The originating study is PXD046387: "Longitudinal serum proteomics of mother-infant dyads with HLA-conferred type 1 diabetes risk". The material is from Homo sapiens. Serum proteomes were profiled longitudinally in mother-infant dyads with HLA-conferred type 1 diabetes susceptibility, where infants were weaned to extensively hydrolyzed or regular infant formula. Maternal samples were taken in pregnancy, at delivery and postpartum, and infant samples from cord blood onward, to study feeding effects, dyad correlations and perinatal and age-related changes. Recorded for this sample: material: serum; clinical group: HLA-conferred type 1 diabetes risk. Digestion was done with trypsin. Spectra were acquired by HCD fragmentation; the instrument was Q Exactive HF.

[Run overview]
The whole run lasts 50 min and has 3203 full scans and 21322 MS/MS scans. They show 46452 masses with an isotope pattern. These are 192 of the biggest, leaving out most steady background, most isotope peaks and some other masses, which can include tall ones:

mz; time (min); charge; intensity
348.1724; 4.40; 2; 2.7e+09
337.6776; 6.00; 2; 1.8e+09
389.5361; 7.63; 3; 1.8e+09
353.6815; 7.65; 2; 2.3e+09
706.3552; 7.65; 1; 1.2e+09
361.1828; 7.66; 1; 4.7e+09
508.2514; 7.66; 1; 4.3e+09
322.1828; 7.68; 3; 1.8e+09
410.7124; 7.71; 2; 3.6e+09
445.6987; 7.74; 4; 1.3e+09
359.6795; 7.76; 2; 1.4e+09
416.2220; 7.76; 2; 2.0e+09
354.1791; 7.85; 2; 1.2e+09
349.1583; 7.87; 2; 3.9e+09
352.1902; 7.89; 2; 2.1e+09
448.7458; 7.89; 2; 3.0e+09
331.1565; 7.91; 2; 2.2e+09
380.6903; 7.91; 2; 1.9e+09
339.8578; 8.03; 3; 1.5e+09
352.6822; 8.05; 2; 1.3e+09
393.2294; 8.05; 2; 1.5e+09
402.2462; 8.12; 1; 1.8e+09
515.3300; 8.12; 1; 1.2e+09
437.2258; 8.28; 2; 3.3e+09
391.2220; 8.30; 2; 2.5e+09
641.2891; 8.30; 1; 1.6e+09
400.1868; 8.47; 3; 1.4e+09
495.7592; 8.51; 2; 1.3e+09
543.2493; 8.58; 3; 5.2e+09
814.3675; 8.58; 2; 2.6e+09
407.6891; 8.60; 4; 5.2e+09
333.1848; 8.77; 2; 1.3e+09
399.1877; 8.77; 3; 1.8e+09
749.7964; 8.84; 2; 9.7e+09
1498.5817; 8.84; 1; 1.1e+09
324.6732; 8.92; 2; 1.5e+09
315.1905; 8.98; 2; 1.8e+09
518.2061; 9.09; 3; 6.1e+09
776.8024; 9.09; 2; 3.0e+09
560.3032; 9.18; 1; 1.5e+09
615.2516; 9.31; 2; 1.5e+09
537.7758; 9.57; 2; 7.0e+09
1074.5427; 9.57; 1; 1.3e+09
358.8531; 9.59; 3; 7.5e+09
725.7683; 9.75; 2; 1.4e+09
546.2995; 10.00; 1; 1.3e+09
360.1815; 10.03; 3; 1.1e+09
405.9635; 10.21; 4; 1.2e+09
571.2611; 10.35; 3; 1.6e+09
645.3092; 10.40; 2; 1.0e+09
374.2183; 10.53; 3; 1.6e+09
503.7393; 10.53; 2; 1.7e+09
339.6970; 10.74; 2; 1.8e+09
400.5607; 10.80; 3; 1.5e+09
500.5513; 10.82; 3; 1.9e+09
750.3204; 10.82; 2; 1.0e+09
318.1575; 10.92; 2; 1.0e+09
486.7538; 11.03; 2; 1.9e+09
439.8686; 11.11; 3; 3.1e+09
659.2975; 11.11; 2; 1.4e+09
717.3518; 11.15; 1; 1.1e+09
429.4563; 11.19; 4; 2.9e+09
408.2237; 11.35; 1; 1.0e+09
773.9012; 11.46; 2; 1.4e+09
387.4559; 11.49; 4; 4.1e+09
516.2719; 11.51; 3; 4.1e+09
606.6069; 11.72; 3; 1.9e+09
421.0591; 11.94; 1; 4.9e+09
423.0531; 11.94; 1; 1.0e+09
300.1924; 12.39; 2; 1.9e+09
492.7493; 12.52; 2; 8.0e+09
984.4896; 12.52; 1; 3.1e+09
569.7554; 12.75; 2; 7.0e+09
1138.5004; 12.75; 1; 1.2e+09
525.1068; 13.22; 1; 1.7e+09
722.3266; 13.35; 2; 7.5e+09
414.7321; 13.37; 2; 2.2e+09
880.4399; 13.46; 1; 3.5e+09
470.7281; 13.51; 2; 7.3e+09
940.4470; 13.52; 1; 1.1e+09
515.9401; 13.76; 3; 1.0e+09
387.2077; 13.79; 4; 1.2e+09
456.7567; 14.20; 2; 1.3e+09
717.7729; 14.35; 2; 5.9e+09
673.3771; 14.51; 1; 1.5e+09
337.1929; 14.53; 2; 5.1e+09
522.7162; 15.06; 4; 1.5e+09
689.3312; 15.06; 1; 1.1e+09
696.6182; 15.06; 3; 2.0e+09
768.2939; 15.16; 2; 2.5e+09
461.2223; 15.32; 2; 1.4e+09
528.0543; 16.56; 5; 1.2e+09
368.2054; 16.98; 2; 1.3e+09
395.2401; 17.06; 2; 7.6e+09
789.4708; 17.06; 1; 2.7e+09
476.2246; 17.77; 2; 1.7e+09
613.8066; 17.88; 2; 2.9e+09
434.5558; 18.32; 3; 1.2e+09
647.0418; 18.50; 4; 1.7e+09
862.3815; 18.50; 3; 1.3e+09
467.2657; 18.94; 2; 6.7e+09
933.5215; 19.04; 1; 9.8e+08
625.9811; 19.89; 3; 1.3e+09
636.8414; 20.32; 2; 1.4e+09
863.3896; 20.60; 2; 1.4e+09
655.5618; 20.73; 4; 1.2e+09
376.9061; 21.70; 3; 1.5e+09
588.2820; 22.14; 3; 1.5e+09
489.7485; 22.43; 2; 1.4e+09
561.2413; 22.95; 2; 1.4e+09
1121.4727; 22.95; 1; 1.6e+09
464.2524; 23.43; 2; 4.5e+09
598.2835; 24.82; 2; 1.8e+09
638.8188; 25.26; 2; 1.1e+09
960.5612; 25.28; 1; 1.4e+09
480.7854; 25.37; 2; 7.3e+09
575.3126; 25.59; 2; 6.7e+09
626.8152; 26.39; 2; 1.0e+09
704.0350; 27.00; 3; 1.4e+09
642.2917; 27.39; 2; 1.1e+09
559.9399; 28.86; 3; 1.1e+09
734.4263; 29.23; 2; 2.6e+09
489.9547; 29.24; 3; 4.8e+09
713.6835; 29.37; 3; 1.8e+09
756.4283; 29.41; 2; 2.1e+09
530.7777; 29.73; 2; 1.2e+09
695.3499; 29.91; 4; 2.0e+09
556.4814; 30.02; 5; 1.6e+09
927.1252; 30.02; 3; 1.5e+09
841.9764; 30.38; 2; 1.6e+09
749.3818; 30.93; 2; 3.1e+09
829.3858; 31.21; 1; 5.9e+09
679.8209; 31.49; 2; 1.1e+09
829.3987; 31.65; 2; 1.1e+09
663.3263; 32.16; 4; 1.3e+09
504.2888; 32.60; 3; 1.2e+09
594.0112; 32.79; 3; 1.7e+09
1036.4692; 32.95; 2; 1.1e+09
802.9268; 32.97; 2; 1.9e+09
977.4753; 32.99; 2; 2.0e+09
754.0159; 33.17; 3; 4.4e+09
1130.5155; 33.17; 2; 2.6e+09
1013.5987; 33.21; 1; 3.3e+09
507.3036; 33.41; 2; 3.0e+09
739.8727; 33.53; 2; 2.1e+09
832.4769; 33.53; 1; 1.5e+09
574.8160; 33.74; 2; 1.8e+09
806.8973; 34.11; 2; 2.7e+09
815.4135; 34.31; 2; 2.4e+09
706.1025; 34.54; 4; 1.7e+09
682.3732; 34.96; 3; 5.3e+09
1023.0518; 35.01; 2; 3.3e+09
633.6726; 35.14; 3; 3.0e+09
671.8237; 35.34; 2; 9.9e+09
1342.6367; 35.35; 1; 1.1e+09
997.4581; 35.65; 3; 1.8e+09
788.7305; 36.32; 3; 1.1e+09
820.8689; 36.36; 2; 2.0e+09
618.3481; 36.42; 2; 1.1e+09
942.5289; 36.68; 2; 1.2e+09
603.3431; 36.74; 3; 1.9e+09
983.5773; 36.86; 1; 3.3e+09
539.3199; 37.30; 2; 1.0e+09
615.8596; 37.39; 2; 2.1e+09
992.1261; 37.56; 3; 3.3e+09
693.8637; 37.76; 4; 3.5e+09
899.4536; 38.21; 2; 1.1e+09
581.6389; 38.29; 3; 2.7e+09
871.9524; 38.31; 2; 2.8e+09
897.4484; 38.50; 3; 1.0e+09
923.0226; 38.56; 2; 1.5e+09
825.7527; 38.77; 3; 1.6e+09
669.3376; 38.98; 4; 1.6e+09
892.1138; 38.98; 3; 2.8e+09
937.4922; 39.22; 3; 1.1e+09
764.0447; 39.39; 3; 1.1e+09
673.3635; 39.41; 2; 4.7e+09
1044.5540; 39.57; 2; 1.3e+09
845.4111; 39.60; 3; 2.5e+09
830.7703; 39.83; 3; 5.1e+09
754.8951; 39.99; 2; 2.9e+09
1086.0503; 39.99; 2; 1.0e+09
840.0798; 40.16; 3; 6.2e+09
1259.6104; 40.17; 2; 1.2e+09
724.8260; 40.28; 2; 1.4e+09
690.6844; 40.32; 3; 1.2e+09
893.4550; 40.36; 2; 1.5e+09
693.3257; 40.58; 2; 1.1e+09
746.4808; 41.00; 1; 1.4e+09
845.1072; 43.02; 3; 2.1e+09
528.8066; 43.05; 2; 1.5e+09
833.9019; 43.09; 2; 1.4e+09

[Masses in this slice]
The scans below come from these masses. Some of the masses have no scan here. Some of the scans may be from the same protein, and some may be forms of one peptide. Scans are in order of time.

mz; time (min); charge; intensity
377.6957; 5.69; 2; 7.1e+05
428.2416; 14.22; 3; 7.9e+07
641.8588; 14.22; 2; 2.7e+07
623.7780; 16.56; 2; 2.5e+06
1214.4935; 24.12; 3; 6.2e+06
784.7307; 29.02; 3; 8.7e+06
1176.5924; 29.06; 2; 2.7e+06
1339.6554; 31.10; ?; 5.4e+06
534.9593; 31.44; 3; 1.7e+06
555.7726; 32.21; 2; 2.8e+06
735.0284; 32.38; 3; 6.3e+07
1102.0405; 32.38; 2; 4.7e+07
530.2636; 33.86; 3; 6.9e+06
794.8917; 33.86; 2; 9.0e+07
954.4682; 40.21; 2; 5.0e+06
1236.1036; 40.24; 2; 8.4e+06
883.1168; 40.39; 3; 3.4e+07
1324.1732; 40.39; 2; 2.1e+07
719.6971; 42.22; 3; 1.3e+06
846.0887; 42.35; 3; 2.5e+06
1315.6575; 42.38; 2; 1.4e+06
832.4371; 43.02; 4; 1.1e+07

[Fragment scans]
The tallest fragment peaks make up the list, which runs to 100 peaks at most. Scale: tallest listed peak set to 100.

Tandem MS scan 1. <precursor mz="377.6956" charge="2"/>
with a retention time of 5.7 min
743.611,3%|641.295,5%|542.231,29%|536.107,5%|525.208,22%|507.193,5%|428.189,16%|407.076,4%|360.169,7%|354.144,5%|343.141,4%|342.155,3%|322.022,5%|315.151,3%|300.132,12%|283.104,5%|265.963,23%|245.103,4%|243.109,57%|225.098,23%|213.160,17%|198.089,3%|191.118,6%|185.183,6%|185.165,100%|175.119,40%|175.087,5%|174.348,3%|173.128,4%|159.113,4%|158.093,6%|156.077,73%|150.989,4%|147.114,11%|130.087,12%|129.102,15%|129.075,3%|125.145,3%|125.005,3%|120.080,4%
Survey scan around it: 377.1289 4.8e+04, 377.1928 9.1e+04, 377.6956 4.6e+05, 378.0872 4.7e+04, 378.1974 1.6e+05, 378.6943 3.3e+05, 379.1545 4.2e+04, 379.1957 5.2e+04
Proposed peptide: LVNGQSH
Estimated probability: 98%
Other candidates: none in contention
Marked peaks:
* 156.077 = y1 +H
* 243.109 = y2 +S
* 428.189 = y4 +GQ
* 542.231 = y5 +N
* 641.295 = y6 +V
* 213.160 = b2 +LV
* 225.098 = y2-H2O
* 354.144 = y3-NH3
* 525.208 = y5-NH3
* 185.165 = a2
* 300.132 = internal NGQ

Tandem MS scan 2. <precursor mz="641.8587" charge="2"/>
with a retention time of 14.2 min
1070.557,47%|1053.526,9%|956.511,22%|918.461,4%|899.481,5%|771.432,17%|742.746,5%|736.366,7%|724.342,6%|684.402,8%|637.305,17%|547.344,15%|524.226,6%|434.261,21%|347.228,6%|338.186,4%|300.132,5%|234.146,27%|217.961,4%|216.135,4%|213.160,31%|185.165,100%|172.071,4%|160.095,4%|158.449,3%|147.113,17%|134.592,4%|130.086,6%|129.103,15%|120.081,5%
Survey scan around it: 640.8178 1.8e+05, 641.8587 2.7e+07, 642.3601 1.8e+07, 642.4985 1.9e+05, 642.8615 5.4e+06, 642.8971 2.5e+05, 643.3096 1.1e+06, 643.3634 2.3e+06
Relative to scan 1, this peptide measures about 528.33 Da heavier. Recurring here: scan 1's b2. Shifted by that mass: that scan's y1 to 684.402 (y6 here), y2 to 771.432 (y7 here), y4 to 956.511 (y9 here), y5 to 1070.557 (y10 here).
Proposed peptide: LVNGQSHISLSK
Estimated probability: 99%
Other candidates: none in contention
Marked peaks:
* 147.113 = y1 +K
* 234.146 = y2 +S
* 347.228 = y3 +L
* 434.261 = y4 +S
* 547.344 = y5 +I
* 684.402 = y6 +H
* 771.432 = y7 +S
* 899.481 = y8 +Q
* 956.511 = y9 +G
* 1070.557 = y10 +N
* 213.160 = b2 +LV
* 736.366 = b7
* 129.103 = y1-H2O
* 130.086 = y1-NH3
* 216.135 = y2-H2O
* 1053.526 = y10-NH3
* 918.461 = b9-H2O
* 185.165 = a2
* 172.071 = internal NG
* 300.132 = internal NGQ

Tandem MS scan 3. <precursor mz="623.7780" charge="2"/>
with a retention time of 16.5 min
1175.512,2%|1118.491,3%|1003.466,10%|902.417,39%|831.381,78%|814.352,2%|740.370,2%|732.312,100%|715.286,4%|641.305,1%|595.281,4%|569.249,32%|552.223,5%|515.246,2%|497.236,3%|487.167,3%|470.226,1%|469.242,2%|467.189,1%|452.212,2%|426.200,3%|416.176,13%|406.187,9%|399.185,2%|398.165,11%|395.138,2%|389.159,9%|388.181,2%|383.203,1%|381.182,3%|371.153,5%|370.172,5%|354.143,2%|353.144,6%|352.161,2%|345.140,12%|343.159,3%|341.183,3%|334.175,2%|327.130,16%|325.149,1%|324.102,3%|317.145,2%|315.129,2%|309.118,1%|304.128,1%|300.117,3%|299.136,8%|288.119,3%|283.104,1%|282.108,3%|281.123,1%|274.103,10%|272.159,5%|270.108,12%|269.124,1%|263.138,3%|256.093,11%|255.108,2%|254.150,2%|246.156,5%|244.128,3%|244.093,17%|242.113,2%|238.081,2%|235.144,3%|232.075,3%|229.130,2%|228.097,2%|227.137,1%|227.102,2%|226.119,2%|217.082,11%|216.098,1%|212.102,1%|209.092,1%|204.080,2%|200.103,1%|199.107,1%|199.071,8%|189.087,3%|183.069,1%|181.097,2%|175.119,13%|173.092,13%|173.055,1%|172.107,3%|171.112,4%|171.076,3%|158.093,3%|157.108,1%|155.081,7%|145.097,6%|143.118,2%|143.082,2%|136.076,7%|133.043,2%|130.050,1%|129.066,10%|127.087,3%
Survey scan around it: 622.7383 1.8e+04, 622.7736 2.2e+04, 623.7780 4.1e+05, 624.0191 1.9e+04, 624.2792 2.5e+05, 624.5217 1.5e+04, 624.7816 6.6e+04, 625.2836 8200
Proposed peptide: AGDTAVYYC(+57.02)AR
Estimated probability: 99%
Other candidates: none in contention
Marked peaks:
* 175.119 = y1 +R
* 246.156 = y2 +A
* 406.187 = y3 +C(+57.02)
* 569.249 = y4 +Y
* 732.312 = y5 +Y
* 831.381 = y6 +V
* 902.417 = y7 +A
* 1003.466 = y8 +T
* 1118.491 = y9 +D
* 1175.512 = y10 +G
* 129.066 = b2 +AG
* 244.093 = b3 +D
* 345.140 = b4 +T
* 416.176 = b5 +A
* 515.246 = b6 +V
* 157.108 = y1-H2O
* 158.093 = y1-NH3
* 229.130 = y2-NH3
* 389.159 = y3-NH3
* 552.223 = y4-NH3
* 715.286 = y5-NH3
* 814.352 = y6-NH3
* 327.130 = b4-H2O
* 398.165 = b5-H2O
* 497.236 = b6-H2O
* 216.098 = a3
* 317.145 = a4
* 388.181 = a5
* 143.118 = internal AV-CO
* 145.097 = internal TA-CO
* 155.081 = internal TA-H2O
* 171.112 = internal AV
* 173.055 = internal GD
* 173.092 = internal TA
* 189.087 = internal DT-CO
* 199.071 = internal DT-H2O
* 204.080 = internal C(+57.02)A-CO
* 217.082 = internal DT
* 232.075 = internal C(+57.02)A
* 235.144 = internal VY-CO
* 254.150 = internal TAV-H2O
* 256.093 = internal GDT-H2O
* 263.138 = internal VY
* 270.108 = internal DTA-H2O
* 272.159 = internal TAV
* 274.103 = internal GDT
* 288.119 = internal DTA
* 324.102 = internal YC(+57.02)
* 334.175 = internal AVY
* 395.138 = internal YC(+57.02)A
* 426.200 = internal VYY
* 487.167 = internal YYC(+57.02)
* 133.043 = imm C(cam)
* 136.076 = imm Y

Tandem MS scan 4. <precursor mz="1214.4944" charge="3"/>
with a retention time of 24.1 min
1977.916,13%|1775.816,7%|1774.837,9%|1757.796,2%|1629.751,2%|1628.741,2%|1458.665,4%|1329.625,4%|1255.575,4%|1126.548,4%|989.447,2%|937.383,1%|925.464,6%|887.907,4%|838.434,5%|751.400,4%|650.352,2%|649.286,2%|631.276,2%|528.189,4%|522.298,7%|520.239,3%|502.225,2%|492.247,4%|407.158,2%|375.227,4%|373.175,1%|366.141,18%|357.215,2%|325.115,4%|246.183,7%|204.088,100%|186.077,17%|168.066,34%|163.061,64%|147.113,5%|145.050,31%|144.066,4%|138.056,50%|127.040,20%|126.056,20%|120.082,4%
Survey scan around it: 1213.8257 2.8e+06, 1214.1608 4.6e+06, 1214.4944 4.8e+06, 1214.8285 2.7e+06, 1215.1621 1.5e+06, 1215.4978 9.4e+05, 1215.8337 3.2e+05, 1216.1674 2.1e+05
Proposed peptide: FSDGLESN(+1864.63)SSTQFEVK isolated at M+2
Estimated probability: 90%
Other candidates: none in contention
Marked peaks:
* 147.113 = y1 +K
* 246.183 = y2 +V
* 375.227 = y3 +E
* 522.298 = y4 +F
* 650.352 = y5 +Q
* 751.400 = y6 +T
* 838.434 = y7 +S
* 925.464 = y8 +S
* 1126.548 = y10 +SN
* 1255.575 = y11 +E
* 407.158 = b4
* 520.239 = b5 +L
* 649.286 = b6 +E
* 937.383 = b9 +SNS
* 357.215 = y3-H2O
* 502.225 = b5-H2O
* 631.276 = b6-H2O
* 492.247 = a5
* 138.056 = HexNAc fragment
* 144.066 = HexNAc fragment
* 168.066 = HexNAc-2H2O
* 186.077 = HexNAc-H2O
* 204.088 = HexNAc
* 366.141 = HexHexNAc
* 528.189 = Hex2HexNAc
* 887.907 = Y0++
* 989.447 = Y1++
* 1774.837 = Y0
* 1977.916 = Y1
* 373.175 = internal SDGL
* 120.082 = imm F

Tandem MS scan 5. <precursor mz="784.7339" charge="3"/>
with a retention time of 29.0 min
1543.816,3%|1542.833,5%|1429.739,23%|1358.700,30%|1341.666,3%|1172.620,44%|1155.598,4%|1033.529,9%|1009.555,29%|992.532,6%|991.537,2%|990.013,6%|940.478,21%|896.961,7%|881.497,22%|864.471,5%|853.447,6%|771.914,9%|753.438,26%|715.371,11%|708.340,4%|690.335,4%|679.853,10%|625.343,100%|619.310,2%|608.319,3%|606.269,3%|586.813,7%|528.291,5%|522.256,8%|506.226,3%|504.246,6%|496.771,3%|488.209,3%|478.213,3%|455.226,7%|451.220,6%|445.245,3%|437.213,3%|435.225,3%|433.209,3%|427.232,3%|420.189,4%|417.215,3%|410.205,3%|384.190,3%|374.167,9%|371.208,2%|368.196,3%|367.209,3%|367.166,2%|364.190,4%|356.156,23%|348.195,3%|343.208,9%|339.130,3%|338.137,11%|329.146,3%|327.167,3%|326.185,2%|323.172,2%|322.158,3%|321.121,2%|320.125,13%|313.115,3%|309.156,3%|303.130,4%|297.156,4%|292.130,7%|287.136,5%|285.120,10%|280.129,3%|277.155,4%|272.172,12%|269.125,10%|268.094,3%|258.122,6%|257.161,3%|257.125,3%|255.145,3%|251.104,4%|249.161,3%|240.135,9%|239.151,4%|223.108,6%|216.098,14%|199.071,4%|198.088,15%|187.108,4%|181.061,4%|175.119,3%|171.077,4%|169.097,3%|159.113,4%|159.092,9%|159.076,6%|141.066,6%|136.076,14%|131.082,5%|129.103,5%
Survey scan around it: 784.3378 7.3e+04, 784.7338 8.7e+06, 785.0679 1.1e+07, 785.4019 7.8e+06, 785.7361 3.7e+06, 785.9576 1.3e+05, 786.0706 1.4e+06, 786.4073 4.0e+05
Proposed peptide: ASQSVSSYLAWYQQKPGQAPR
Estimated probability: 90%
Other candidates: none in contention
Marked peaks:
* 175.119 = y1 +R
* 272.172 = y2 +P
* 343.208 = y3 +A
* 528.291 = y5 +GQ
* 625.343 = y6 +P
* 753.438 = y7 +K
* 881.497 = y8 +Q
* 1009.555 = y9 +Q
* 1172.620 = y10 +Y
* 586.813 = y10++
* 1358.700 = y11 +W
* 679.853 = y11++
* 1429.739 = y12 +A
* 715.371 = y12++
* 1542.833 = y13 +L
* 771.914 = y13++
* 853.447 = y14++ +Y
* 896.961 = y15++ +S
* 940.478 = y16++ +S
* 990.013 = y17++ +V
* 1033.529 = y18++ +S
* 159.076 = b2 +AS
* 287.136 = b3 +Q
* 374.167 = b4 +S
* 255.145 = y2-NH3
* 326.185 = y3-NH3
* 608.319 = y6-NH3
* 864.471 = y8-NH3
* 992.532 = y9-NH3
* 496.771 = y9-NH3++
* 1155.598 = y10-NH3
* 1341.666 = y11-NH3
* 141.066 = b2-H2O
* 269.125 = b3-H2O
* 356.156 = b4-H2O
* 455.226 = b5-H2O
* 131.082 = a2
* 159.113 = internal SV-CO
* 169.097 = internal AP
* 187.108 = internal SV
* 198.088 = internal SQ-H2O
* 216.098 = internal SQ
* 223.108 = internal SY-CO
* 249.161 = internal YL-CO
* 251.104 = internal SY
* 257.125 = internal QQ
* 257.161 = internal QK
* 258.122 = internal AW
* 277.155 = internal YL
* 285.120 = internal SQS-H2O
* 292.130 = internal YQ
* 297.156 = internal QAP
* 303.130 = internal SQS
* 320.125 = internal SSY-H2O
* 338.137 = internal SSY
* 348.195 = internal YLA
* 364.190 = internal SYL
* 371.208 = internal LAW
* 420.189 = internal YQQ
* 435.225 = internal SYLA
* 451.220 = internal SSYL
* 478.213 = internal WYQ
* 606.269 = internal WYQQ
* 136.076 = imm Y
* 159.092 = imm W

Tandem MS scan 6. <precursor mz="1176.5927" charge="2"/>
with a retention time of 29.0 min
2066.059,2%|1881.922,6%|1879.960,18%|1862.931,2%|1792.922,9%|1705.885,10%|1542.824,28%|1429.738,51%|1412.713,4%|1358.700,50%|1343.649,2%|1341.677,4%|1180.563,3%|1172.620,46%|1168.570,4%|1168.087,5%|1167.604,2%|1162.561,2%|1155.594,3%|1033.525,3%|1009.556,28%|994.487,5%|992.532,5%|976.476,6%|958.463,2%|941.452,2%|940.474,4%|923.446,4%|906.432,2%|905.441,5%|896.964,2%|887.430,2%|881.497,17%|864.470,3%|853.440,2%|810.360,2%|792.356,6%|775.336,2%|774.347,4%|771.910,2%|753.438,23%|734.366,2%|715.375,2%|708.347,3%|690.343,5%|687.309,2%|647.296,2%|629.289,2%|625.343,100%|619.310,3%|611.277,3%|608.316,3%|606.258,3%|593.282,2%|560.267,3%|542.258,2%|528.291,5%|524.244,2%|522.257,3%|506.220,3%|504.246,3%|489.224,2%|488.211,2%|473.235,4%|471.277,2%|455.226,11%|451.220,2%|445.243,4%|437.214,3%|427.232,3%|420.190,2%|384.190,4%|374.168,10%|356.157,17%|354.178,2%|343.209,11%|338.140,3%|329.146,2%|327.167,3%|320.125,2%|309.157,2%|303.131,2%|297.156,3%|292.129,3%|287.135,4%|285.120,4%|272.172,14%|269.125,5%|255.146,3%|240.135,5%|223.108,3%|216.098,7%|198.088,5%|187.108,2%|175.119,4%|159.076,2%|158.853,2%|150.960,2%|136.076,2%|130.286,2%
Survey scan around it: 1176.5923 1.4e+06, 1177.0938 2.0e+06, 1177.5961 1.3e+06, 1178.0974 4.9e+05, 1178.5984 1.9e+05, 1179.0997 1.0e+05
Same neutral mass as scan 5, in a different charge state and at about the same time. The peaks in common include scan 5's y12, y12++, y13, y13++, y14++, y15++, y16++ and y18++.
Proposed peptide: ASQSVSSYLAWYQQKPGQAPR
Estimated probability: 99%
Other candidates: none in contention
Marked peaks:
* 175.119 = y1 +R
* 272.172 = y2 +P
* 343.209 = y3 +A
* 528.291 = y5 +GQ
* 625.343 = y6 +P
* 753.438 = y7 +K
* 881.497 = y8 +Q
* 1009.556 = y9 +Q
* 1172.620 = y10 +Y
* 1358.700 = y11 +W
* 1429.738 = y12 +A
* 715.375 = y12++
* 1542.824 = y13 +L
* 771.910 = y13++
* 1705.885 = y14 +Y
* 853.440 = y14++
* 1792.922 = y15 +S
* 896.964 = y15++
* 1879.960 = y16 +S
* 940.474 = y16++
* 2066.059 = y18 +SV
* 1033.525 = y18++
* 159.076 = b2 +AS
* 287.135 = b3 +Q
* 374.168 = b4 +S
* 473.235 = b5 +V
* 560.267 = b6 +S
* 647.296 = b7 +S
* 810.360 = b8 +Y
* 923.446 = b9 +L
* 994.487 = b10 +A
* 1180.563 = b11 +W
* 1343.649 = b12 +Y
* 1881.922 = b17
* 941.452 = b17++
* 255.146 = y2-NH3
* 608.316 = y6-NH3
* 864.470 = y8-NH3
* 992.532 = y9-NH3
* 1155.594 = y10-NH3
* 1341.677 = y11-NH3
* 1412.713 = y12-NH3
* 1862.931 = y16-NH3
* 269.125 = b3-H2O
* 356.157 = b4-H2O
* 455.226 = b5-H2O
* 542.258 = b6-H2O
* 629.289 = b7-H2O
* 792.356 = b8-H2O
* 905.441 = b9-H2O
* 906.432 = b9-NH3
* 976.476 = b10-H2O
* 1162.561 = b11-H2O
* 445.243 = a5
* 619.310 = a7
* 1167.604 = p-H2O++
* 1168.087 = p-NH3++
* 187.108 = internal SV
* 198.088 = internal SQ-H2O
* 216.098 = internal SQ
* 285.120 = internal SQS-H2O
* 292.129 = internal YQ
* 297.156 = internal QAP
* 303.131 = internal SQS
* 354.178 = internal PGQA
* 420.190 = internal YQQ
* 451.220 = internal SSYL
* 136.076 = imm Y

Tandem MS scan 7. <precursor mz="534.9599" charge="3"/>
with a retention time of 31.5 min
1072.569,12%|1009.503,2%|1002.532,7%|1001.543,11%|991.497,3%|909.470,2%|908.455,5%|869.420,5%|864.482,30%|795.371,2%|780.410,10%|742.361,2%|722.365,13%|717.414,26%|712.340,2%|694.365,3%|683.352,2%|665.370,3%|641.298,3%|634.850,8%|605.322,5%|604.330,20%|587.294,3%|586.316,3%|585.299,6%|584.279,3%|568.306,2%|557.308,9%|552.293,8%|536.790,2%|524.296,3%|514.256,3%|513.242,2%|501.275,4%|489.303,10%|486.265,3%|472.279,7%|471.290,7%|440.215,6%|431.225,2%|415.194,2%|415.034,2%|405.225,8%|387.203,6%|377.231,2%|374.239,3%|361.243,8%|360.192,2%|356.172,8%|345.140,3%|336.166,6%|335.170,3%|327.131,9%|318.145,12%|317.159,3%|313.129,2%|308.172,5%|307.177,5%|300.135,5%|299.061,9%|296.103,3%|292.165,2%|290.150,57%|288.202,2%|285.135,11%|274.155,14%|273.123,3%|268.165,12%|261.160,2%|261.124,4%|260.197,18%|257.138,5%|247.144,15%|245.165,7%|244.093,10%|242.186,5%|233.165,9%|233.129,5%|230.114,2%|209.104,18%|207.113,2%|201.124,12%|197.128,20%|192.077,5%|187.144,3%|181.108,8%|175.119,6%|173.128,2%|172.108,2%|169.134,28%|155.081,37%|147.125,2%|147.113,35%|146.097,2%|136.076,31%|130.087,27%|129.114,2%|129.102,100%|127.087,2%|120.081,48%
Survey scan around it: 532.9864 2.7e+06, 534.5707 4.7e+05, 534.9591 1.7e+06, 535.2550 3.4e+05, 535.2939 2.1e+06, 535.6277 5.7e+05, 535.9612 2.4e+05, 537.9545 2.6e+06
Proposed peptide: (+43.01)-KYPVAHFIDQTLK
Estimated probability: 80%
Other candidates: K(+43.01)YPVAHFIDQTLK (10%)
The fragments leave the site open.
Marked peaks, assuming the first:
* 147.113 = y1 +K
* 260.197 = y2 +L
* 361.243 = y3 +T
* 489.303 = y4 +Q
* 604.330 = y5 +D
* 717.414 = y6 +I
* 864.482 = y7 +F
* 1001.543 = y8 +H
* 501.275 = y8++
* 1072.569 = y9 +A
* 536.790 = y9++
* 634.850 = y11++ +PV
* 172.108 = b1 +(+43.01)-K
* 335.170 = b2 +Y
* 129.102 = y1-H2O
* 130.087 = y1-NH3
* 242.186 = y2-H2O
* 471.290 = y4-H2O
* 472.279 = y4-NH3
* 317.159 = b2-H2O
* 318.145 = b2-NH3
* 415.194 = b3-NH3
* 585.299 = b5-NH3
* 722.365 = b6-NH3
* 869.420 = b7-NH3
* 307.177 = a2
* 268.165 = internal PVA
* 308.172 = internal VAH
* 327.131 = internal DQT-H2O
* 345.140 = internal DQT
* 356.172 = internal AHF
* 360.192 = internal YPV
* 405.225 = internal PVAH
* 431.225 = internal YPVA
* 513.242 = internal HFID
* 552.293 = internal PVAHF
* 120.081 = imm F
* 136.076 = imm Y

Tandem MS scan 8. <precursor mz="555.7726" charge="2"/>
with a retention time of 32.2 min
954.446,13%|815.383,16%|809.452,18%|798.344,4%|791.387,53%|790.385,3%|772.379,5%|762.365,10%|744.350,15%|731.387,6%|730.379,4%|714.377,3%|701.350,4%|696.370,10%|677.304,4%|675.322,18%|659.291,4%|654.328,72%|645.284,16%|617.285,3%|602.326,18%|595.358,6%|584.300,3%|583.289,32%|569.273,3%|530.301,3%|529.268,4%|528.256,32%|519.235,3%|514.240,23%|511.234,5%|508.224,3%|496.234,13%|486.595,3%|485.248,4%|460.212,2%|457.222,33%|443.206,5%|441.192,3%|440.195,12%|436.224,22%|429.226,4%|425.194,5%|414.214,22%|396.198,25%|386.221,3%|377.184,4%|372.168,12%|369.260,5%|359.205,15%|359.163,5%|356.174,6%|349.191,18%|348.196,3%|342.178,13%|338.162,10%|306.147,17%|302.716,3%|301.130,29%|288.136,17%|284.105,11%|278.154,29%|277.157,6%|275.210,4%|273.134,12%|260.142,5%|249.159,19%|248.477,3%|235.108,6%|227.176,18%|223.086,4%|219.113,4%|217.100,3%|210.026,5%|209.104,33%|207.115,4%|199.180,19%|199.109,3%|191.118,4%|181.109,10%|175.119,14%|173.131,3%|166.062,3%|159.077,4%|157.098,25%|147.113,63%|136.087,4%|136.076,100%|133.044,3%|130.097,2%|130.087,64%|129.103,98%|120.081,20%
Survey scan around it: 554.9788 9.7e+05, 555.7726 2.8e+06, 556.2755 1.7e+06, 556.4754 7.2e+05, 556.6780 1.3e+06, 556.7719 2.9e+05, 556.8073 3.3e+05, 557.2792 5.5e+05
Proposed peptide: (+43.01)-LYHAFSAMK
Estimated probability: 90%
Other candidates: none in contention
Marked peaks:
* 147.113 = y1 +K
* 278.154 = y2 +M
* 349.191 = y3 +A
* 436.224 = y4 +S
* 583.289 = y5 +F
* 654.328 = y6 +A
* 791.387 = y7 +H
* 396.198 = y7++
* 954.446 = y8 +Y
* 157.098 = b1 +(+43.01)-L
* 457.222 = b3 +YH
* 528.256 = b4 +A
* 675.322 = b5 +F
* 338.162 = b5++
* 762.365 = b6 +S
* 130.087 = y1-NH3
* 260.142 = y2-H2O
* 744.350 = b6-H2O
* 815.383 = b7-H2O
* 129.103 = a1
* 429.226 = a3
* 159.077 = internal SA
* 181.109 = internal HA-CO
* 191.118 = internal AF-CO
* 207.115 = internal FS-CO
* 209.104 = internal HA
* 217.100 = internal FS-H2O
* 219.113 = internal AF
* 235.108 = internal FS
* 273.134 = internal YH-CO
* 288.136 = internal AFS-H2O
* 301.130 = internal YH
* 306.147 = internal AFS
* 356.174 = internal HAF
* 372.168 = internal YHA
* 377.184 = internal AFSA
* 443.206 = internal HAFS
* 519.235 = internal YHAF
* 120.081 = imm F
* 136.076 = imm Y

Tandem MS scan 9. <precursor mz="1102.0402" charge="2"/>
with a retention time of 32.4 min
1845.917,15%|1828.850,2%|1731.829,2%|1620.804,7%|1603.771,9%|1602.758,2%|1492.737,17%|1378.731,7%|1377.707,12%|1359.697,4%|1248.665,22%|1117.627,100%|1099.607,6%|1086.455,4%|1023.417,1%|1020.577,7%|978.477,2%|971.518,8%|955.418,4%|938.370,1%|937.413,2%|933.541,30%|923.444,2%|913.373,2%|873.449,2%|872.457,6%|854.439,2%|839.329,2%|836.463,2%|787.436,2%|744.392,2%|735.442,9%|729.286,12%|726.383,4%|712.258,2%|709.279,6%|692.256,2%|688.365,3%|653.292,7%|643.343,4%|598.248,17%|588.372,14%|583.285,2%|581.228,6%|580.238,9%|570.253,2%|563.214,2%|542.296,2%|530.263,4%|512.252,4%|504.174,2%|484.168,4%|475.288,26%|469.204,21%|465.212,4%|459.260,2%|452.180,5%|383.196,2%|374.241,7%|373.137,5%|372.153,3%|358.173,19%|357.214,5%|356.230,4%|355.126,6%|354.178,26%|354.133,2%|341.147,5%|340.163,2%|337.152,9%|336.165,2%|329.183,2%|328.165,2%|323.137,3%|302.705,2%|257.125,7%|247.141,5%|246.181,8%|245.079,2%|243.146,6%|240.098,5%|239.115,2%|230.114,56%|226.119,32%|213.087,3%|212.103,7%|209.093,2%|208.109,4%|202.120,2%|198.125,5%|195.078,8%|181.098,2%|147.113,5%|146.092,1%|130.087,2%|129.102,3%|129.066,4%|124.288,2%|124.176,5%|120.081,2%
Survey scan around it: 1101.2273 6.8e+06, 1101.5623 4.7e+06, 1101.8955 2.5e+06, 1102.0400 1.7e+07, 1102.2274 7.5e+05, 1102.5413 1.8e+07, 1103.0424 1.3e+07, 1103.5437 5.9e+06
Proposed peptide: TQQPQQDEMPSPTFLTQVK
Estimated probability: 99%
Other candidates: none in contention
Marked peaks:
* 147.113 = y1 +K
* 246.181 = y2 +V
* 374.241 = y3 +Q
* 475.288 = y4 +T
* 588.372 = y5 +L
* 735.442 = y6 +F
* 933.541 = y8 +PT
* 1020.577 = y9 +S
* 1117.627 = y10 +P
* 1248.665 = y11 +M
* 1377.707 = y12 +E
* 1492.737 = y13 +D
* 1620.804 = y14 +Q
* 1845.917 = y16 +PQ
* 230.114 = b2 +TQ
* 358.173 = b3 +Q
* 583.285 = b5 +PQ
* 955.418 = b8 +QDE
* 1086.455 = b9 +M
* 129.102 = y1-H2O
* 130.087 = y1-NH3
* 356.230 = y3-H2O
* 357.214 = y3-NH3
* 1099.607 = y10-H2O
* 1359.697 = y12-H2O
* 1603.771 = y14-NH3
* 1731.829 = y15-NH3
* 978.477 = y17-H2O++
* 212.103 = b2-H2O
* 213.087 = b2-NH3
* 340.163 = b3-H2O
* 341.147 = b3-NH3
* 937.413 = b8-H2O
* 202.120 = a2
* 198.125 = internal QP-CO
* 226.119 = internal QP
* 245.079 = internal DE
* 257.125 = internal QQ
* 329.183 = internal TQV
* 354.178 = internal QQP
* 355.126 = internal QDE-H2O
* 372.153 = internal QQD
* 373.137 = internal QDE
* 383.196 = internal PSPT
* 459.260 = internal PTFL
* 469.204 = internal PQQD
* 504.174 = internal QDEM
* 530.263 = internal PSPTF
* 598.248 = internal PQQDE
* 643.343 = internal PSPTFL
* 688.365 = internal PTFLTQ
* 729.286 = internal PQQDEM
* 120.081 = imm F

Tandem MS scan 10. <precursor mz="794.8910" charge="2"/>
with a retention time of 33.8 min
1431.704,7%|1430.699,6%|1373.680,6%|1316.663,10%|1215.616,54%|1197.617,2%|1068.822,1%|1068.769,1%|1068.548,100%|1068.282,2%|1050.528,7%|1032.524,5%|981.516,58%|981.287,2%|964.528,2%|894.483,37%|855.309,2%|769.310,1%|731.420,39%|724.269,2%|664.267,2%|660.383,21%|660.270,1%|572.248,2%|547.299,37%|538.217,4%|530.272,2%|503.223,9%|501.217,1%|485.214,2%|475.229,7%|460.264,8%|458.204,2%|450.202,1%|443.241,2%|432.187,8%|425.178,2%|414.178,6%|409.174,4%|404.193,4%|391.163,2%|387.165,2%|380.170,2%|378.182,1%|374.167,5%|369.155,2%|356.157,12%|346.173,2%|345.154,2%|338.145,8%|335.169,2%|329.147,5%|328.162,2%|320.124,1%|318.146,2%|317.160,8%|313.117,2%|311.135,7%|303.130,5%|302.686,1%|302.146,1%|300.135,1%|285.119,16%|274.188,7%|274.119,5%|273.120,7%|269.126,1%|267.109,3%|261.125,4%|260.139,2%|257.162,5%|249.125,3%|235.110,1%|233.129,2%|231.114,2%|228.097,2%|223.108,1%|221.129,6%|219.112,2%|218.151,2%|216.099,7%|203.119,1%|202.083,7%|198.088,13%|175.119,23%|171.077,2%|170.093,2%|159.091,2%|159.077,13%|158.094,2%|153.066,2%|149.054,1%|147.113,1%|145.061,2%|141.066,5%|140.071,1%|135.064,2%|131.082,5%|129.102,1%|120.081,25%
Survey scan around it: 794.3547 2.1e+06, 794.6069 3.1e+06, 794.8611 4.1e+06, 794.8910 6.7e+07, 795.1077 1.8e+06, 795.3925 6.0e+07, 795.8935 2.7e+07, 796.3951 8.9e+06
Proposed peptide: ASGGTFSSYAISWVR
Estimated probability: 99%
Other candidates: none in contention
Marked peaks:
* 175.119 = y1 +R
* 274.188 = y2 +V
* 460.264 = y3 +W
* 547.299 = y4 +S
* 660.383 = y5 +I
* 731.420 = y6 +A
* 894.483 = y7 +Y
* 981.516 = y8 +S
* 1068.548 = y9 +S
* 1215.616 = y10 +F
* 1316.663 = y11 +T
* 1373.680 = y12 +G
* 1430.699 = y13 +G
* 159.077 = b2 +AS
* 216.099 = b3 +G
* 273.120 = b4 +G
* 374.167 = b5 +T
* 158.094 = y1-NH3
* 257.162 = y2-NH3
* 443.241 = y3-NH3
* 530.272 = y4-NH3
* 1050.528 = y9-H2O
* 1197.617 = y10-H2O
* 141.066 = b2-H2O
* 198.088 = b3-H2O
* 356.157 = b5-H2O
* 503.223 = b6-H2O
* 131.082 = a2
* 346.173 = a5
* 145.061 = internal SG
* 202.083 = internal SGG
* 221.129 = internal TF-CO
* 231.114 = internal TF-H2O
* 235.110 = internal FS
* 249.125 = internal TF
* 274.119 = internal SW
* 303.130 = internal SGGT
* 409.174 = internal SSYA
* 120.081 = imm F
* 159.091 = imm W
* 1431.704 = y13 isotope

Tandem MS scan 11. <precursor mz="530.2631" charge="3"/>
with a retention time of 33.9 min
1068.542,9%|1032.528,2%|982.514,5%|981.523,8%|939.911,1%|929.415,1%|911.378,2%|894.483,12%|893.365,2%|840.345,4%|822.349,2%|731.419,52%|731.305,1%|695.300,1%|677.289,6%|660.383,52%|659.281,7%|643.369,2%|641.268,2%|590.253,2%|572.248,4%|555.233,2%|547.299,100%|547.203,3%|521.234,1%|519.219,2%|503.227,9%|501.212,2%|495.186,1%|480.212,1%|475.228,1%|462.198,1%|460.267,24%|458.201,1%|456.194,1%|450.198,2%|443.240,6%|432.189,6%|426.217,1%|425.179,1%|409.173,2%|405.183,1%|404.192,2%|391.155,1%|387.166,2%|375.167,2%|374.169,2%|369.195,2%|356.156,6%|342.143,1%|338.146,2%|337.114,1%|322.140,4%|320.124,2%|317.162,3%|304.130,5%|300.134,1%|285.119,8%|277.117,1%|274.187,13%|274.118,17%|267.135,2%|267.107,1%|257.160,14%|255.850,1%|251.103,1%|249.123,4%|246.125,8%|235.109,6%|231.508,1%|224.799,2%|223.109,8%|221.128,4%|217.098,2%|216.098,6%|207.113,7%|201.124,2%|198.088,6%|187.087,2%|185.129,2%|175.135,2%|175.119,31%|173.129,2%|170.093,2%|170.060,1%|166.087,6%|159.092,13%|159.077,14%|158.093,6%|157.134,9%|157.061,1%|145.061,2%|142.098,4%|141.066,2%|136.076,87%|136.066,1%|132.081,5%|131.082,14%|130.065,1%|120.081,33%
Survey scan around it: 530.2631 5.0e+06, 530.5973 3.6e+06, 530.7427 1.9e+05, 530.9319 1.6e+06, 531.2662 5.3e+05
The same neutral mass as scan 10, in a different charge state and at about the same time. Recurring here: that scan's y2, y3, y4, y5, y6, y7, y8 and y9.
Proposed peptide: ASGGTFSSYAISWVR
Estimated probability: 99%
Other candidates: none in contention
Marked peaks:
* 175.119 = y1 +R
* 274.187 = y2 +V
* 460.267 = y3 +W
* 547.299 = y4 +S
* 660.383 = y5 +I
* 731.419 = y6 +A
* 894.483 = y7 +Y
* 981.523 = y8 +S
* 1068.542 = y9 +S
* 159.077 = b2 +AS
* 216.098 = b3 +G
* 374.169 = b5 +GT
* 521.234 = b6 +F
* 695.300 = b8 +SS
* 158.093 = y1-NH3
* 257.160 = y2-NH3
* 443.240 = y3-NH3
* 141.066 = b2-H2O
* 198.088 = b3-H2O
* 356.156 = b5-H2O
* 503.227 = b6-H2O
* 590.253 = b7-H2O
* 677.289 = b8-H2O
* 840.345 = b9-H2O
* 131.082 = a2
* 145.061 = internal SG
* 157.134 = internal AI-CO
* 173.129 = internal IS-CO
* 185.129 = internal AI
* 201.124 = internal IS
* 207.113 = internal FS-CO
* 217.098 = internal FS-H2O
* 221.128 = internal TF-CO
* 223.109 = internal SY-CO
* 235.109 = internal FS
* 246.125 = internal SW-CO
* 249.123 = internal TF
* 251.103 = internal SY
* 274.118 = internal SW
* 304.130 = internal FSS-H2O
* 322.140 = internal FSS
* 409.173 = internal SSYA
* 120.081 = imm F
* 136.076 = imm Y
* 159.092 = imm W

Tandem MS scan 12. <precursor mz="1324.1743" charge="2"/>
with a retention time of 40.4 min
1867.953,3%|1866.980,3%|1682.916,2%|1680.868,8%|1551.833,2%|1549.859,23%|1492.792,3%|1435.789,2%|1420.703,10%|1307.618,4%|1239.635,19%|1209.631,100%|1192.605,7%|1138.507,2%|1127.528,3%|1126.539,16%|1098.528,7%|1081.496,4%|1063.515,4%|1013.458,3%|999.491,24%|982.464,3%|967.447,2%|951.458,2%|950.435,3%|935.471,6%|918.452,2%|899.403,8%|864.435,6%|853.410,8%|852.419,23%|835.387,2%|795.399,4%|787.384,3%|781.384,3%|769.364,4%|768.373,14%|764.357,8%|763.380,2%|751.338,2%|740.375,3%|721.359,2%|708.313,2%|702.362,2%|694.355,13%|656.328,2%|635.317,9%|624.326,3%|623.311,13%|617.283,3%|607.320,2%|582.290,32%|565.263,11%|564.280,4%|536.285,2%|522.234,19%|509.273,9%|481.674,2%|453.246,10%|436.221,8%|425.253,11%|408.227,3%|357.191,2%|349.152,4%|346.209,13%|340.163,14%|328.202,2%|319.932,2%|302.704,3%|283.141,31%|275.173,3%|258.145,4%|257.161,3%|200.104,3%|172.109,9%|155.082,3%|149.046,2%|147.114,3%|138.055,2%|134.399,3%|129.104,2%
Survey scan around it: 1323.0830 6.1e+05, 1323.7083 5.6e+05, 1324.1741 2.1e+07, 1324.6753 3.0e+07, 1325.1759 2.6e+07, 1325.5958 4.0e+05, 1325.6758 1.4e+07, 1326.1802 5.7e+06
Proposed peptide: QAPGQGLEWMGGIIPIFGTANYAQK
Estimated probability: 99%
Other candidates: none in contention
Marked peaks:
* 147.114 = y1 +K
* 275.173 = y2 +Q
* 346.209 = y3 +A
* 509.273 = y4 +Y
* 623.311 = y5 +N
* 694.355 = y6 +A
* 795.399 = y7 +T
* 852.419 = y8 +G
* 999.491 = y9 +F
* 1209.631 = y11 +PI
* 1435.789 = y13 +II
* 1492.792 = y14 +G
* 1549.859 = y15 +G
* 1680.868 = y16 +M
* 1866.980 = y17 +W
* 200.104 = b2 +QA
* 781.384 = b8
* 967.447 = b9 +W
* 257.161 = y2-H2O
* 258.145 = y2-NH3
* 835.387 = y8-NH3
* 982.464 = y9-NH3
* 1192.605 = y11-NH3
* 522.234 = b6-NH3
* 635.317 = b7-NH3
* 763.380 = b8-H2O
* 764.357 = b8-NH3
* 950.435 = b9-NH3
* 1081.496 = b10-NH3
* 1138.507 = b11-NH3
* 1307.618 = b13-H2O
* 1420.703 = b14-H2O
* 172.109 = a2
* 155.082 = internal PG
* 283.141 = internal PGQ
* 340.163 = internal PGQG
* 349.152 = internal ANY
* 453.246 = internal PGQGL
* 582.290 = internal PGQGLE

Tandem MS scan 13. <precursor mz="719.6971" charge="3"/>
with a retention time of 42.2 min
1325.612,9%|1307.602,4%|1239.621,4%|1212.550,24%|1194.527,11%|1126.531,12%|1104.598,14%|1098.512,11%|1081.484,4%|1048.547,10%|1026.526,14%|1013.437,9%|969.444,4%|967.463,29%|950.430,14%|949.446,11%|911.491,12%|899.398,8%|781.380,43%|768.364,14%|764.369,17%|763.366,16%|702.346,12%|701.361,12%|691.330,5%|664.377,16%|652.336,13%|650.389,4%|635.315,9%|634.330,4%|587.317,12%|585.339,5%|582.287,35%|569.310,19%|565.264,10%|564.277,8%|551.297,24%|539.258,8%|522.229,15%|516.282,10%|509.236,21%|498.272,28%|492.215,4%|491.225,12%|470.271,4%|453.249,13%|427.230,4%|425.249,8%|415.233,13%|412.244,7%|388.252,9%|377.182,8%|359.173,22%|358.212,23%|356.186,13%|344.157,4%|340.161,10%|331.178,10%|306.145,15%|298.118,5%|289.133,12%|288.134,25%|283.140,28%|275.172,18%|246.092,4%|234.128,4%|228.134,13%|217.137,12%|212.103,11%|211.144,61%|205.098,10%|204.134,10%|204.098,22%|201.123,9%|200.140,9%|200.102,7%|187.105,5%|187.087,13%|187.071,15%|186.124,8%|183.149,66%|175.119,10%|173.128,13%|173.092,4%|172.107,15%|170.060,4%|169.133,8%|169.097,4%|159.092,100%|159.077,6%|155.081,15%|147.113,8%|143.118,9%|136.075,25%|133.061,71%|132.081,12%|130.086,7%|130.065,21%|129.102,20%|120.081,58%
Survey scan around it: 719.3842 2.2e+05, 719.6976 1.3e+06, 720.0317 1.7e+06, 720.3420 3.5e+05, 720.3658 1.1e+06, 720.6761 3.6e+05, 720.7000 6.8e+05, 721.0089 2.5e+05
Compared with scan 12, the neutral mass is about 490.26 Da lighter. Recurring here: scan 12's b2, b8 and b9. Moved by the same mass: that scan's y9 to 509.236 (y5 here).
Proposed peptide: QAPGQGLEWMGGIIPIFGTAN
Estimated probability: 99%
Other candidates: none in contention
Marked peaks:
* 133.061 = y1 +N
* 204.098 = y2 +A
* 509.236 = y5 +FGT
* 200.102 = b2 +QA
* 539.258 = b6
* 652.336 = b7 +L
* 781.380 = b8 +E
* 967.463 = b9 +W
* 1098.512 = b10 +M
* 1212.550 = b12 +GG
* 1325.612 = b13 +I
* 187.071 = y2-NH3
* 344.157 = y4-H2O
* 491.225 = y5-H2O
* 492.215 = y5-NH3
* 701.361 = y7-H2O
* 702.346 = y7-NH3
* 522.229 = b6-NH3
* 634.330 = b7-H2O
* 635.315 = b7-NH3
* 763.366 = b8-H2O
* 764.369 = b8-NH3
* 949.446 = b9-H2O
* 950.430 = b9-NH3
* 1081.484 = b10-NH3
* 1194.527 = b12-H2O
* 1307.602 = b13-H2O
* 172.107 = a2
* 228.134 = internal GGI
* 246.092 = internal MGG
* 283.140 = internal PGQ
* 288.134 = internal FGT-H2O
* 306.145 = internal FGT
* 340.161 = internal PGQG
* 358.212 = internal PIF
* 359.173 = internal MGGI
* 377.182 = internal FGTA
* 415.233 = internal PIFG
* 453.249 = internal PGQGL
* 516.282 = internal PIFGT
* 582.287 = internal PGQGLE
* 587.317 = internal PIFGTA
* 120.081 = imm F
* 159.092 = imm W

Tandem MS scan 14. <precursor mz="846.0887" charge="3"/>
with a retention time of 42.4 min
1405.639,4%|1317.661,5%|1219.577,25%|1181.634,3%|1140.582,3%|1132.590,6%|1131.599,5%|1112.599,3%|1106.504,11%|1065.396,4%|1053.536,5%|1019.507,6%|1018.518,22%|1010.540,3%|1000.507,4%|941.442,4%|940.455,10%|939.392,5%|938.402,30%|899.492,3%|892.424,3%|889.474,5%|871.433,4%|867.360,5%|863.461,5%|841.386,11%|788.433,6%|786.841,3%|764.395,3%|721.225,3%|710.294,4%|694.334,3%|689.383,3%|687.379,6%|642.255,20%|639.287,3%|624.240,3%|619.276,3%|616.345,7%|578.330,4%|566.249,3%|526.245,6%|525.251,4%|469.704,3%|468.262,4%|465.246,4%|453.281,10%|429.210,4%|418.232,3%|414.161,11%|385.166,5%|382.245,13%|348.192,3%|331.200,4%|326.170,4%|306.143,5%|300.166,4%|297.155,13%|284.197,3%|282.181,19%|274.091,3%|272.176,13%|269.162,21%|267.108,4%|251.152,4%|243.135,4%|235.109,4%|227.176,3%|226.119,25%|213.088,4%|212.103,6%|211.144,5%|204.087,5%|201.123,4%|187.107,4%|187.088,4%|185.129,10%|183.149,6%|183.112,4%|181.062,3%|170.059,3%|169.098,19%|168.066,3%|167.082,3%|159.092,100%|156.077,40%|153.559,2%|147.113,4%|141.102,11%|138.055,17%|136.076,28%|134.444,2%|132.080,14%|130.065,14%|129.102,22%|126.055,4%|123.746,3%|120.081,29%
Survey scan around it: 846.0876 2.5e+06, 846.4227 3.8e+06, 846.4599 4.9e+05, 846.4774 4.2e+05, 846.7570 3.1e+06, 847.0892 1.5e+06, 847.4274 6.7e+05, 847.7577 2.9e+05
Proposed peptide: NPSDPMPQAPALWIETTAYALLH
Estimated probability: 99%
Other candidates: none in contention
Marked peaks:
* 156.077 = y1 +H
* 269.162 = y2 +L
* 382.245 = y3 +L
* 453.281 = y4 +A
* 616.345 = y5 +Y
* 687.379 = y6 +A
* 788.433 = y7 +T
* 889.474 = y8 +T
* 1018.518 = y9 +E
* 1131.599 = y10 +I
* 1317.661 = y11 +W
* 899.492 = y16++
* 212.103 = b2 +NP
* 414.161 = b4 +SD
* 642.255 = b6 +PM
* 867.360 = b8 +PQ
* 938.402 = b9 +A
* 1106.504 = b11 +PA
* 1219.577 = b12 +L
* 1405.639 = b13 +W
* 251.152 = y2-H2O
* 1000.507 = y9-H2O
* 1053.536 = y19-NH3++
* 624.240 = b6-H2O
* 141.102 = internal AP-CO
* 169.098 = internal AP
* 185.129 = internal AL
* 213.088 = internal DP
* 226.119 = internal PQ
* 227.176 = internal LL
* 235.109 = internal AY
* 243.135 = internal IE
* 282.181 = internal PAL
* 297.155 = internal PQA
* 306.143 = internal AYA
* 348.192 = internal YAL
* 429.210 = internal WIE
* 465.246 = internal PQAPA
* 468.262 = internal PALW
* 525.251 = internal PMPQA
* 578.330 = internal PQAPAL
* 136.076 = imm Y
* 159.092 = imm W

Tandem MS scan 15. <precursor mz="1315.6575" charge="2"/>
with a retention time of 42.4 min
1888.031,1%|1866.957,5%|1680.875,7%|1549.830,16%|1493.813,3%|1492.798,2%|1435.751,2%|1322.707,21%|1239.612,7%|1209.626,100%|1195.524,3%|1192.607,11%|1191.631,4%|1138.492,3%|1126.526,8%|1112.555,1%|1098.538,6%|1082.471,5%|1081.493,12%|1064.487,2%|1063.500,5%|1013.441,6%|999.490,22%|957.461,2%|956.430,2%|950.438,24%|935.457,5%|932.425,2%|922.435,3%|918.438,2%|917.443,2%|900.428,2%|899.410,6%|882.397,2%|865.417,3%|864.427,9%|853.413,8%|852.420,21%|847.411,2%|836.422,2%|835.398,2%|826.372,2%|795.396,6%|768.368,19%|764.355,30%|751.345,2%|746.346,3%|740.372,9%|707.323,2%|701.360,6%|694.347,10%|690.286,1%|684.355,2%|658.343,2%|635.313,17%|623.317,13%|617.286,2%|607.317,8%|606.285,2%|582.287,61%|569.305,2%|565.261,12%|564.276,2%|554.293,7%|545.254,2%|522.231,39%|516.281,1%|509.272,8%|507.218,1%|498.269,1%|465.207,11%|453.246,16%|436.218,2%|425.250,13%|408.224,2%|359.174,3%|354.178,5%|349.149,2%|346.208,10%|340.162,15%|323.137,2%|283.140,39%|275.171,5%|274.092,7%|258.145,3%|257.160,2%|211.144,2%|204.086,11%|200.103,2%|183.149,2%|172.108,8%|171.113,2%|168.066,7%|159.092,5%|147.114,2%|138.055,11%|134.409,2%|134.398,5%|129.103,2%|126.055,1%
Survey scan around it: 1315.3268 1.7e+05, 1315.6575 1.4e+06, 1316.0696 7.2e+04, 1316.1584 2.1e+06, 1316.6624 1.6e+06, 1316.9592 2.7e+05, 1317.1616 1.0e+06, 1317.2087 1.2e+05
Against scan 12, the neutral mass is about 17.03 Da lighter. Recurring here: that scan's y7, y8, y9, y11, y14, y15, y16 and y17. Shifted by that mass: scan 12's b8 to 764.355.
Proposed peptide: (-17.03)-QAPGQGLEWMGGIIPIFGTANYAQK
Estimated probability: 99%
Other candidates: none in contention
Marked peaks:
* 147.114 = y1 +K
* 275.171 = y2 +Q
* 346.208 = y3 +A
* 509.272 = y4 +Y
* 623.317 = y5 +N
* 694.347 = y6 +A
* 795.396 = y7 +T
* 852.420 = y8 +G
* 999.490 = y9 +F
* 1209.626 = y11 +PI
* 1322.707 = y12 +I
* 1492.798 = y14 +GI
* 1549.830 = y15 +G
* 1680.875 = y16 +M
* 1866.957 = y17 +W
* 465.207 = b5
* 522.231 = b6 +G
* 635.313 = b7 +L
* 764.355 = b8 +E
* 950.438 = b9 +W
* 1138.492 = b11 +MG
* 1195.524 = b12 +G
* 129.103 = y1-H2O
* 257.160 = y2-H2O
* 258.145 = y2-NH3
* 606.285 = y5-NH3
* 835.398 = y8-NH3
* 1191.631 = y11-H2O
* 1192.607 = y11-NH3
* 746.346 = b8-H2O
* 932.425 = b9-H2O
* 607.317 = a7
* 922.435 = a9
* 171.113 = internal GL
* 172.108 = internal AQ-CO
* 183.149 = internal IP-CO
* 200.103 = internal AQ
* 211.144 = internal IP
* 283.140 = internal PGQ
* 340.162 = internal PGQG
* 349.149 = internal ANY
* 354.178 = internal APGQ
* 359.174 = internal MGGI
* 453.246 = internal PGQGL
* 516.281 = internal PIFGT
* 582.287 = internal PGQGLE
* 159.092 = imm W
* 1493.813 = y14 isotope

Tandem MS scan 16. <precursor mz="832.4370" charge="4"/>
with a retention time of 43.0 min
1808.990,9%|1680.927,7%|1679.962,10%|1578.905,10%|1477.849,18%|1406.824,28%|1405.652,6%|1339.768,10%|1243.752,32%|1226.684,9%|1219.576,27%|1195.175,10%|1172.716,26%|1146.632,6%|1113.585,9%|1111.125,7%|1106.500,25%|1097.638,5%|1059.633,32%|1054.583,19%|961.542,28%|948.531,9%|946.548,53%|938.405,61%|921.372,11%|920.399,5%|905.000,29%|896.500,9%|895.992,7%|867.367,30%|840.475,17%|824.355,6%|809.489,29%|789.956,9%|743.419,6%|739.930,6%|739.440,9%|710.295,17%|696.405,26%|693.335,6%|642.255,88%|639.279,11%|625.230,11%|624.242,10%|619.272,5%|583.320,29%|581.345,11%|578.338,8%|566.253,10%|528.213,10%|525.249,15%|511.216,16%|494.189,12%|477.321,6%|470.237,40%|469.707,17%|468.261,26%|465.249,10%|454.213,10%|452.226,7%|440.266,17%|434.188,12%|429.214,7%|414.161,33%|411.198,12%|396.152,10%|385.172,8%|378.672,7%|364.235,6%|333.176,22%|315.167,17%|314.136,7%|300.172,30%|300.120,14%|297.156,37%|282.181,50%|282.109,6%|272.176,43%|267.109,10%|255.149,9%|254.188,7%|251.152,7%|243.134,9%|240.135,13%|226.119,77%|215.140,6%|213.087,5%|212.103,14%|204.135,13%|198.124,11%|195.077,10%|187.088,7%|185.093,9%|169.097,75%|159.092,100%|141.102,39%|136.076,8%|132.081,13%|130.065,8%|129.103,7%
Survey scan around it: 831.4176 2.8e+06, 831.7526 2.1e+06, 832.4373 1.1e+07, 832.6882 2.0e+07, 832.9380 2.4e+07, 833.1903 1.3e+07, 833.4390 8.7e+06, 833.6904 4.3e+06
Relative to scan 14, this peptide measures about 790.47 Da heavier. Recurring here: that scan's b2, b4, b6, b8, b9, b11, b12 and b13. Moved by the same mass: that scan's y1 to 946.548 (y8 here), y2 to 1059.633 (y9 here), y3 to 1172.716 (y10 here), y4 to 1243.752 (y11 here), y5 to 1406.824 (y12 here).
Proposed peptide: NPSDPMPQAPALWIETTAYALLHLLLHEGK
Estimated probability: 95%
Other candidates: none in contention
Marked peaks:
* 204.135 = y2 +GK
* 333.176 = y3 +E
* 470.237 = y4 +H
* 583.320 = y5 +L
* 696.405 = y6 +L
* 809.489 = y7 +L
* 946.548 = y8 +H
* 1059.633 = y9 +L
* 1172.716 = y10 +L
* 1243.752 = y11 +A
* 1406.824 = y12 +Y
* 1477.849 = y13 +A
* 1578.905 = y14 +T
* 789.956 = y14++
* 1679.962 = y15 +T
* 840.475 = y15++
* 1808.990 = y16 +E
* 905.000 = y16++
* 961.542 = y17++ +I
* 1054.583 = y18++ +W
* 1111.125 = y19++ +L
* 1195.175 = y21++ +PA
* 212.103 = b2 +NP
* 414.161 = b4 +SD
* 511.216 = b5 +P
* 642.255 = b6 +M
* 867.367 = b8 +PQ
* 938.405 = b9 +A
* 1106.500 = b11 +PA
* 1219.576 = b12 +L
* 1405.652 = b13 +W
* 129.103 = y1-H2O
* 315.167 = y3-H2O
* 452.226 = y4-H2O
* 895.992 = y16-H2O++
* 195.077 = b2-NH3
* 282.109 = b3-NH3
* 396.152 = b4-H2O
* 494.189 = b5-NH3
* 624.242 = b6-H2O
* 625.230 = b6-NH3
* 920.399 = b9-H2O
* 921.372 = b9-NH3
* 141.102 = internal AP-CO
* 169.097 = internal AP
* 185.093 = internal PS
* 198.124 = internal PQ-CO
* 213.087 = internal DP
* 215.140 = internal IE-CO
* 226.119 = internal PQ
* 240.135 = internal APA
* 243.134 = internal IE
* 251.152 = internal LH
* 267.109 = internal HE
* 272.176 = internal LW-CO
* 282.181 = internal PAL
* 297.156 = internal PQA
* 300.120 = internal PSD
* 300.172 = internal LW
* 364.235 = internal LLH
* 429.214 = internal WIE
* 454.213 = internal PMPQ
* 465.249 = internal PQAPA
* 468.261 = internal PALW
* 477.321 = internal LLHL
* 525.249 = internal PMPQA
* 528.213 = internal PSDPM
* 581.345 = internal PALWI
* 136.076 = imm Y
* 159.092 = imm W
* 896.500 = y16-H2O++ isotope

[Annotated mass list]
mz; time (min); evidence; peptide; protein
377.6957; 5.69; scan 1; LVNGQSH; C4B (or a close relative)
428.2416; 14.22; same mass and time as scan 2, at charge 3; LVNGQSHISLSK; C4B (or a close relative)
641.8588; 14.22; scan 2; LVNGQSHISLSK; C4B (or a close relative)
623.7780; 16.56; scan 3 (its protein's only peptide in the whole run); AGDTAVYYC(+57.02)AR; IGHV3-13 (rests on one peptide)
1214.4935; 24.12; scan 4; FSDGLESN(+1864.63)SSTQFEVK isolated at M+2; C4B (or a close relative)
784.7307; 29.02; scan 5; ASQSVSSYLAWYQQKPGQAPR; IGKV3-11 (or a close relative)
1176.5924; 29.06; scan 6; ASQSVSSYLAWYQQKPGQAPR; IGKV3-11 (or a close relative)
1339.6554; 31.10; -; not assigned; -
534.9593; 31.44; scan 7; (+43.01)-KYPVAHFIDQTLK (site uncertain); SERPING1
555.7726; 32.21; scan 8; (+43.01)-LYHAFSAMK; SERPING1
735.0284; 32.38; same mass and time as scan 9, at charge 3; TQQPQQDEMPSPTFLTQVK; APOC2
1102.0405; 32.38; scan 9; TQQPQQDEMPSPTFLTQVK; APOC2
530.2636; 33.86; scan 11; ASGGTFSSYAISWVR; IGHV1-69D (or a close relative)
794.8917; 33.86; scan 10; ASGGTFSSYAISWVR; IGHV1-69D (or a close relative)
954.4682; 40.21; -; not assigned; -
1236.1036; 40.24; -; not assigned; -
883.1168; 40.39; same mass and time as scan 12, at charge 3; QAPGQGLEWMGGIIPIFGTANYAQK; IGHV1-69D (or a close relative)
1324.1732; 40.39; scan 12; QAPGQGLEWMGGIIPIFGTANYAQK; IGHV1-69D (or a close relative)
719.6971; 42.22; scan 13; QAPGQGLEWMGGIIPIFGTAN; IGHV1-69D (or a close relative)
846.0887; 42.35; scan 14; NPSDPMPQAPALWIETTAYALLH; C4B (or a close relative)
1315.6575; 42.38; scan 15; (-17.03)-QAPGQGLEWMGGIIPIFGTANYAQK; IGHV1-69D (or a close relative)
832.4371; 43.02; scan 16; NPSDPMPQAPALWIETTAYALLHLLLHEGK; C4B (or a close relative)

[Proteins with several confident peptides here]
- Scans 1, 2, 4, 14 and 16: 5 peptides of Complement C4-B (C4B, P0C0L5). These scans cover residues 219-234, 305-316 and 1249-1278 of its 1744 residues. Each could also come from a close relative.
- Scans 7 and 8: 2 peptides of Plasma protease C1 inhibitor (SERPING1, P05155). These scans cover residues 153-161 and 329-341 of its 500 residues.
- Scans 10, 11, 12, 13 and 15: 3 peptides of Immunoglobulin heavy variable 1-69D (IGHV1-69D, A0A0B4J2H0). These scans cover residues 43-82 of its 117 residues. Each could also come from a close relative.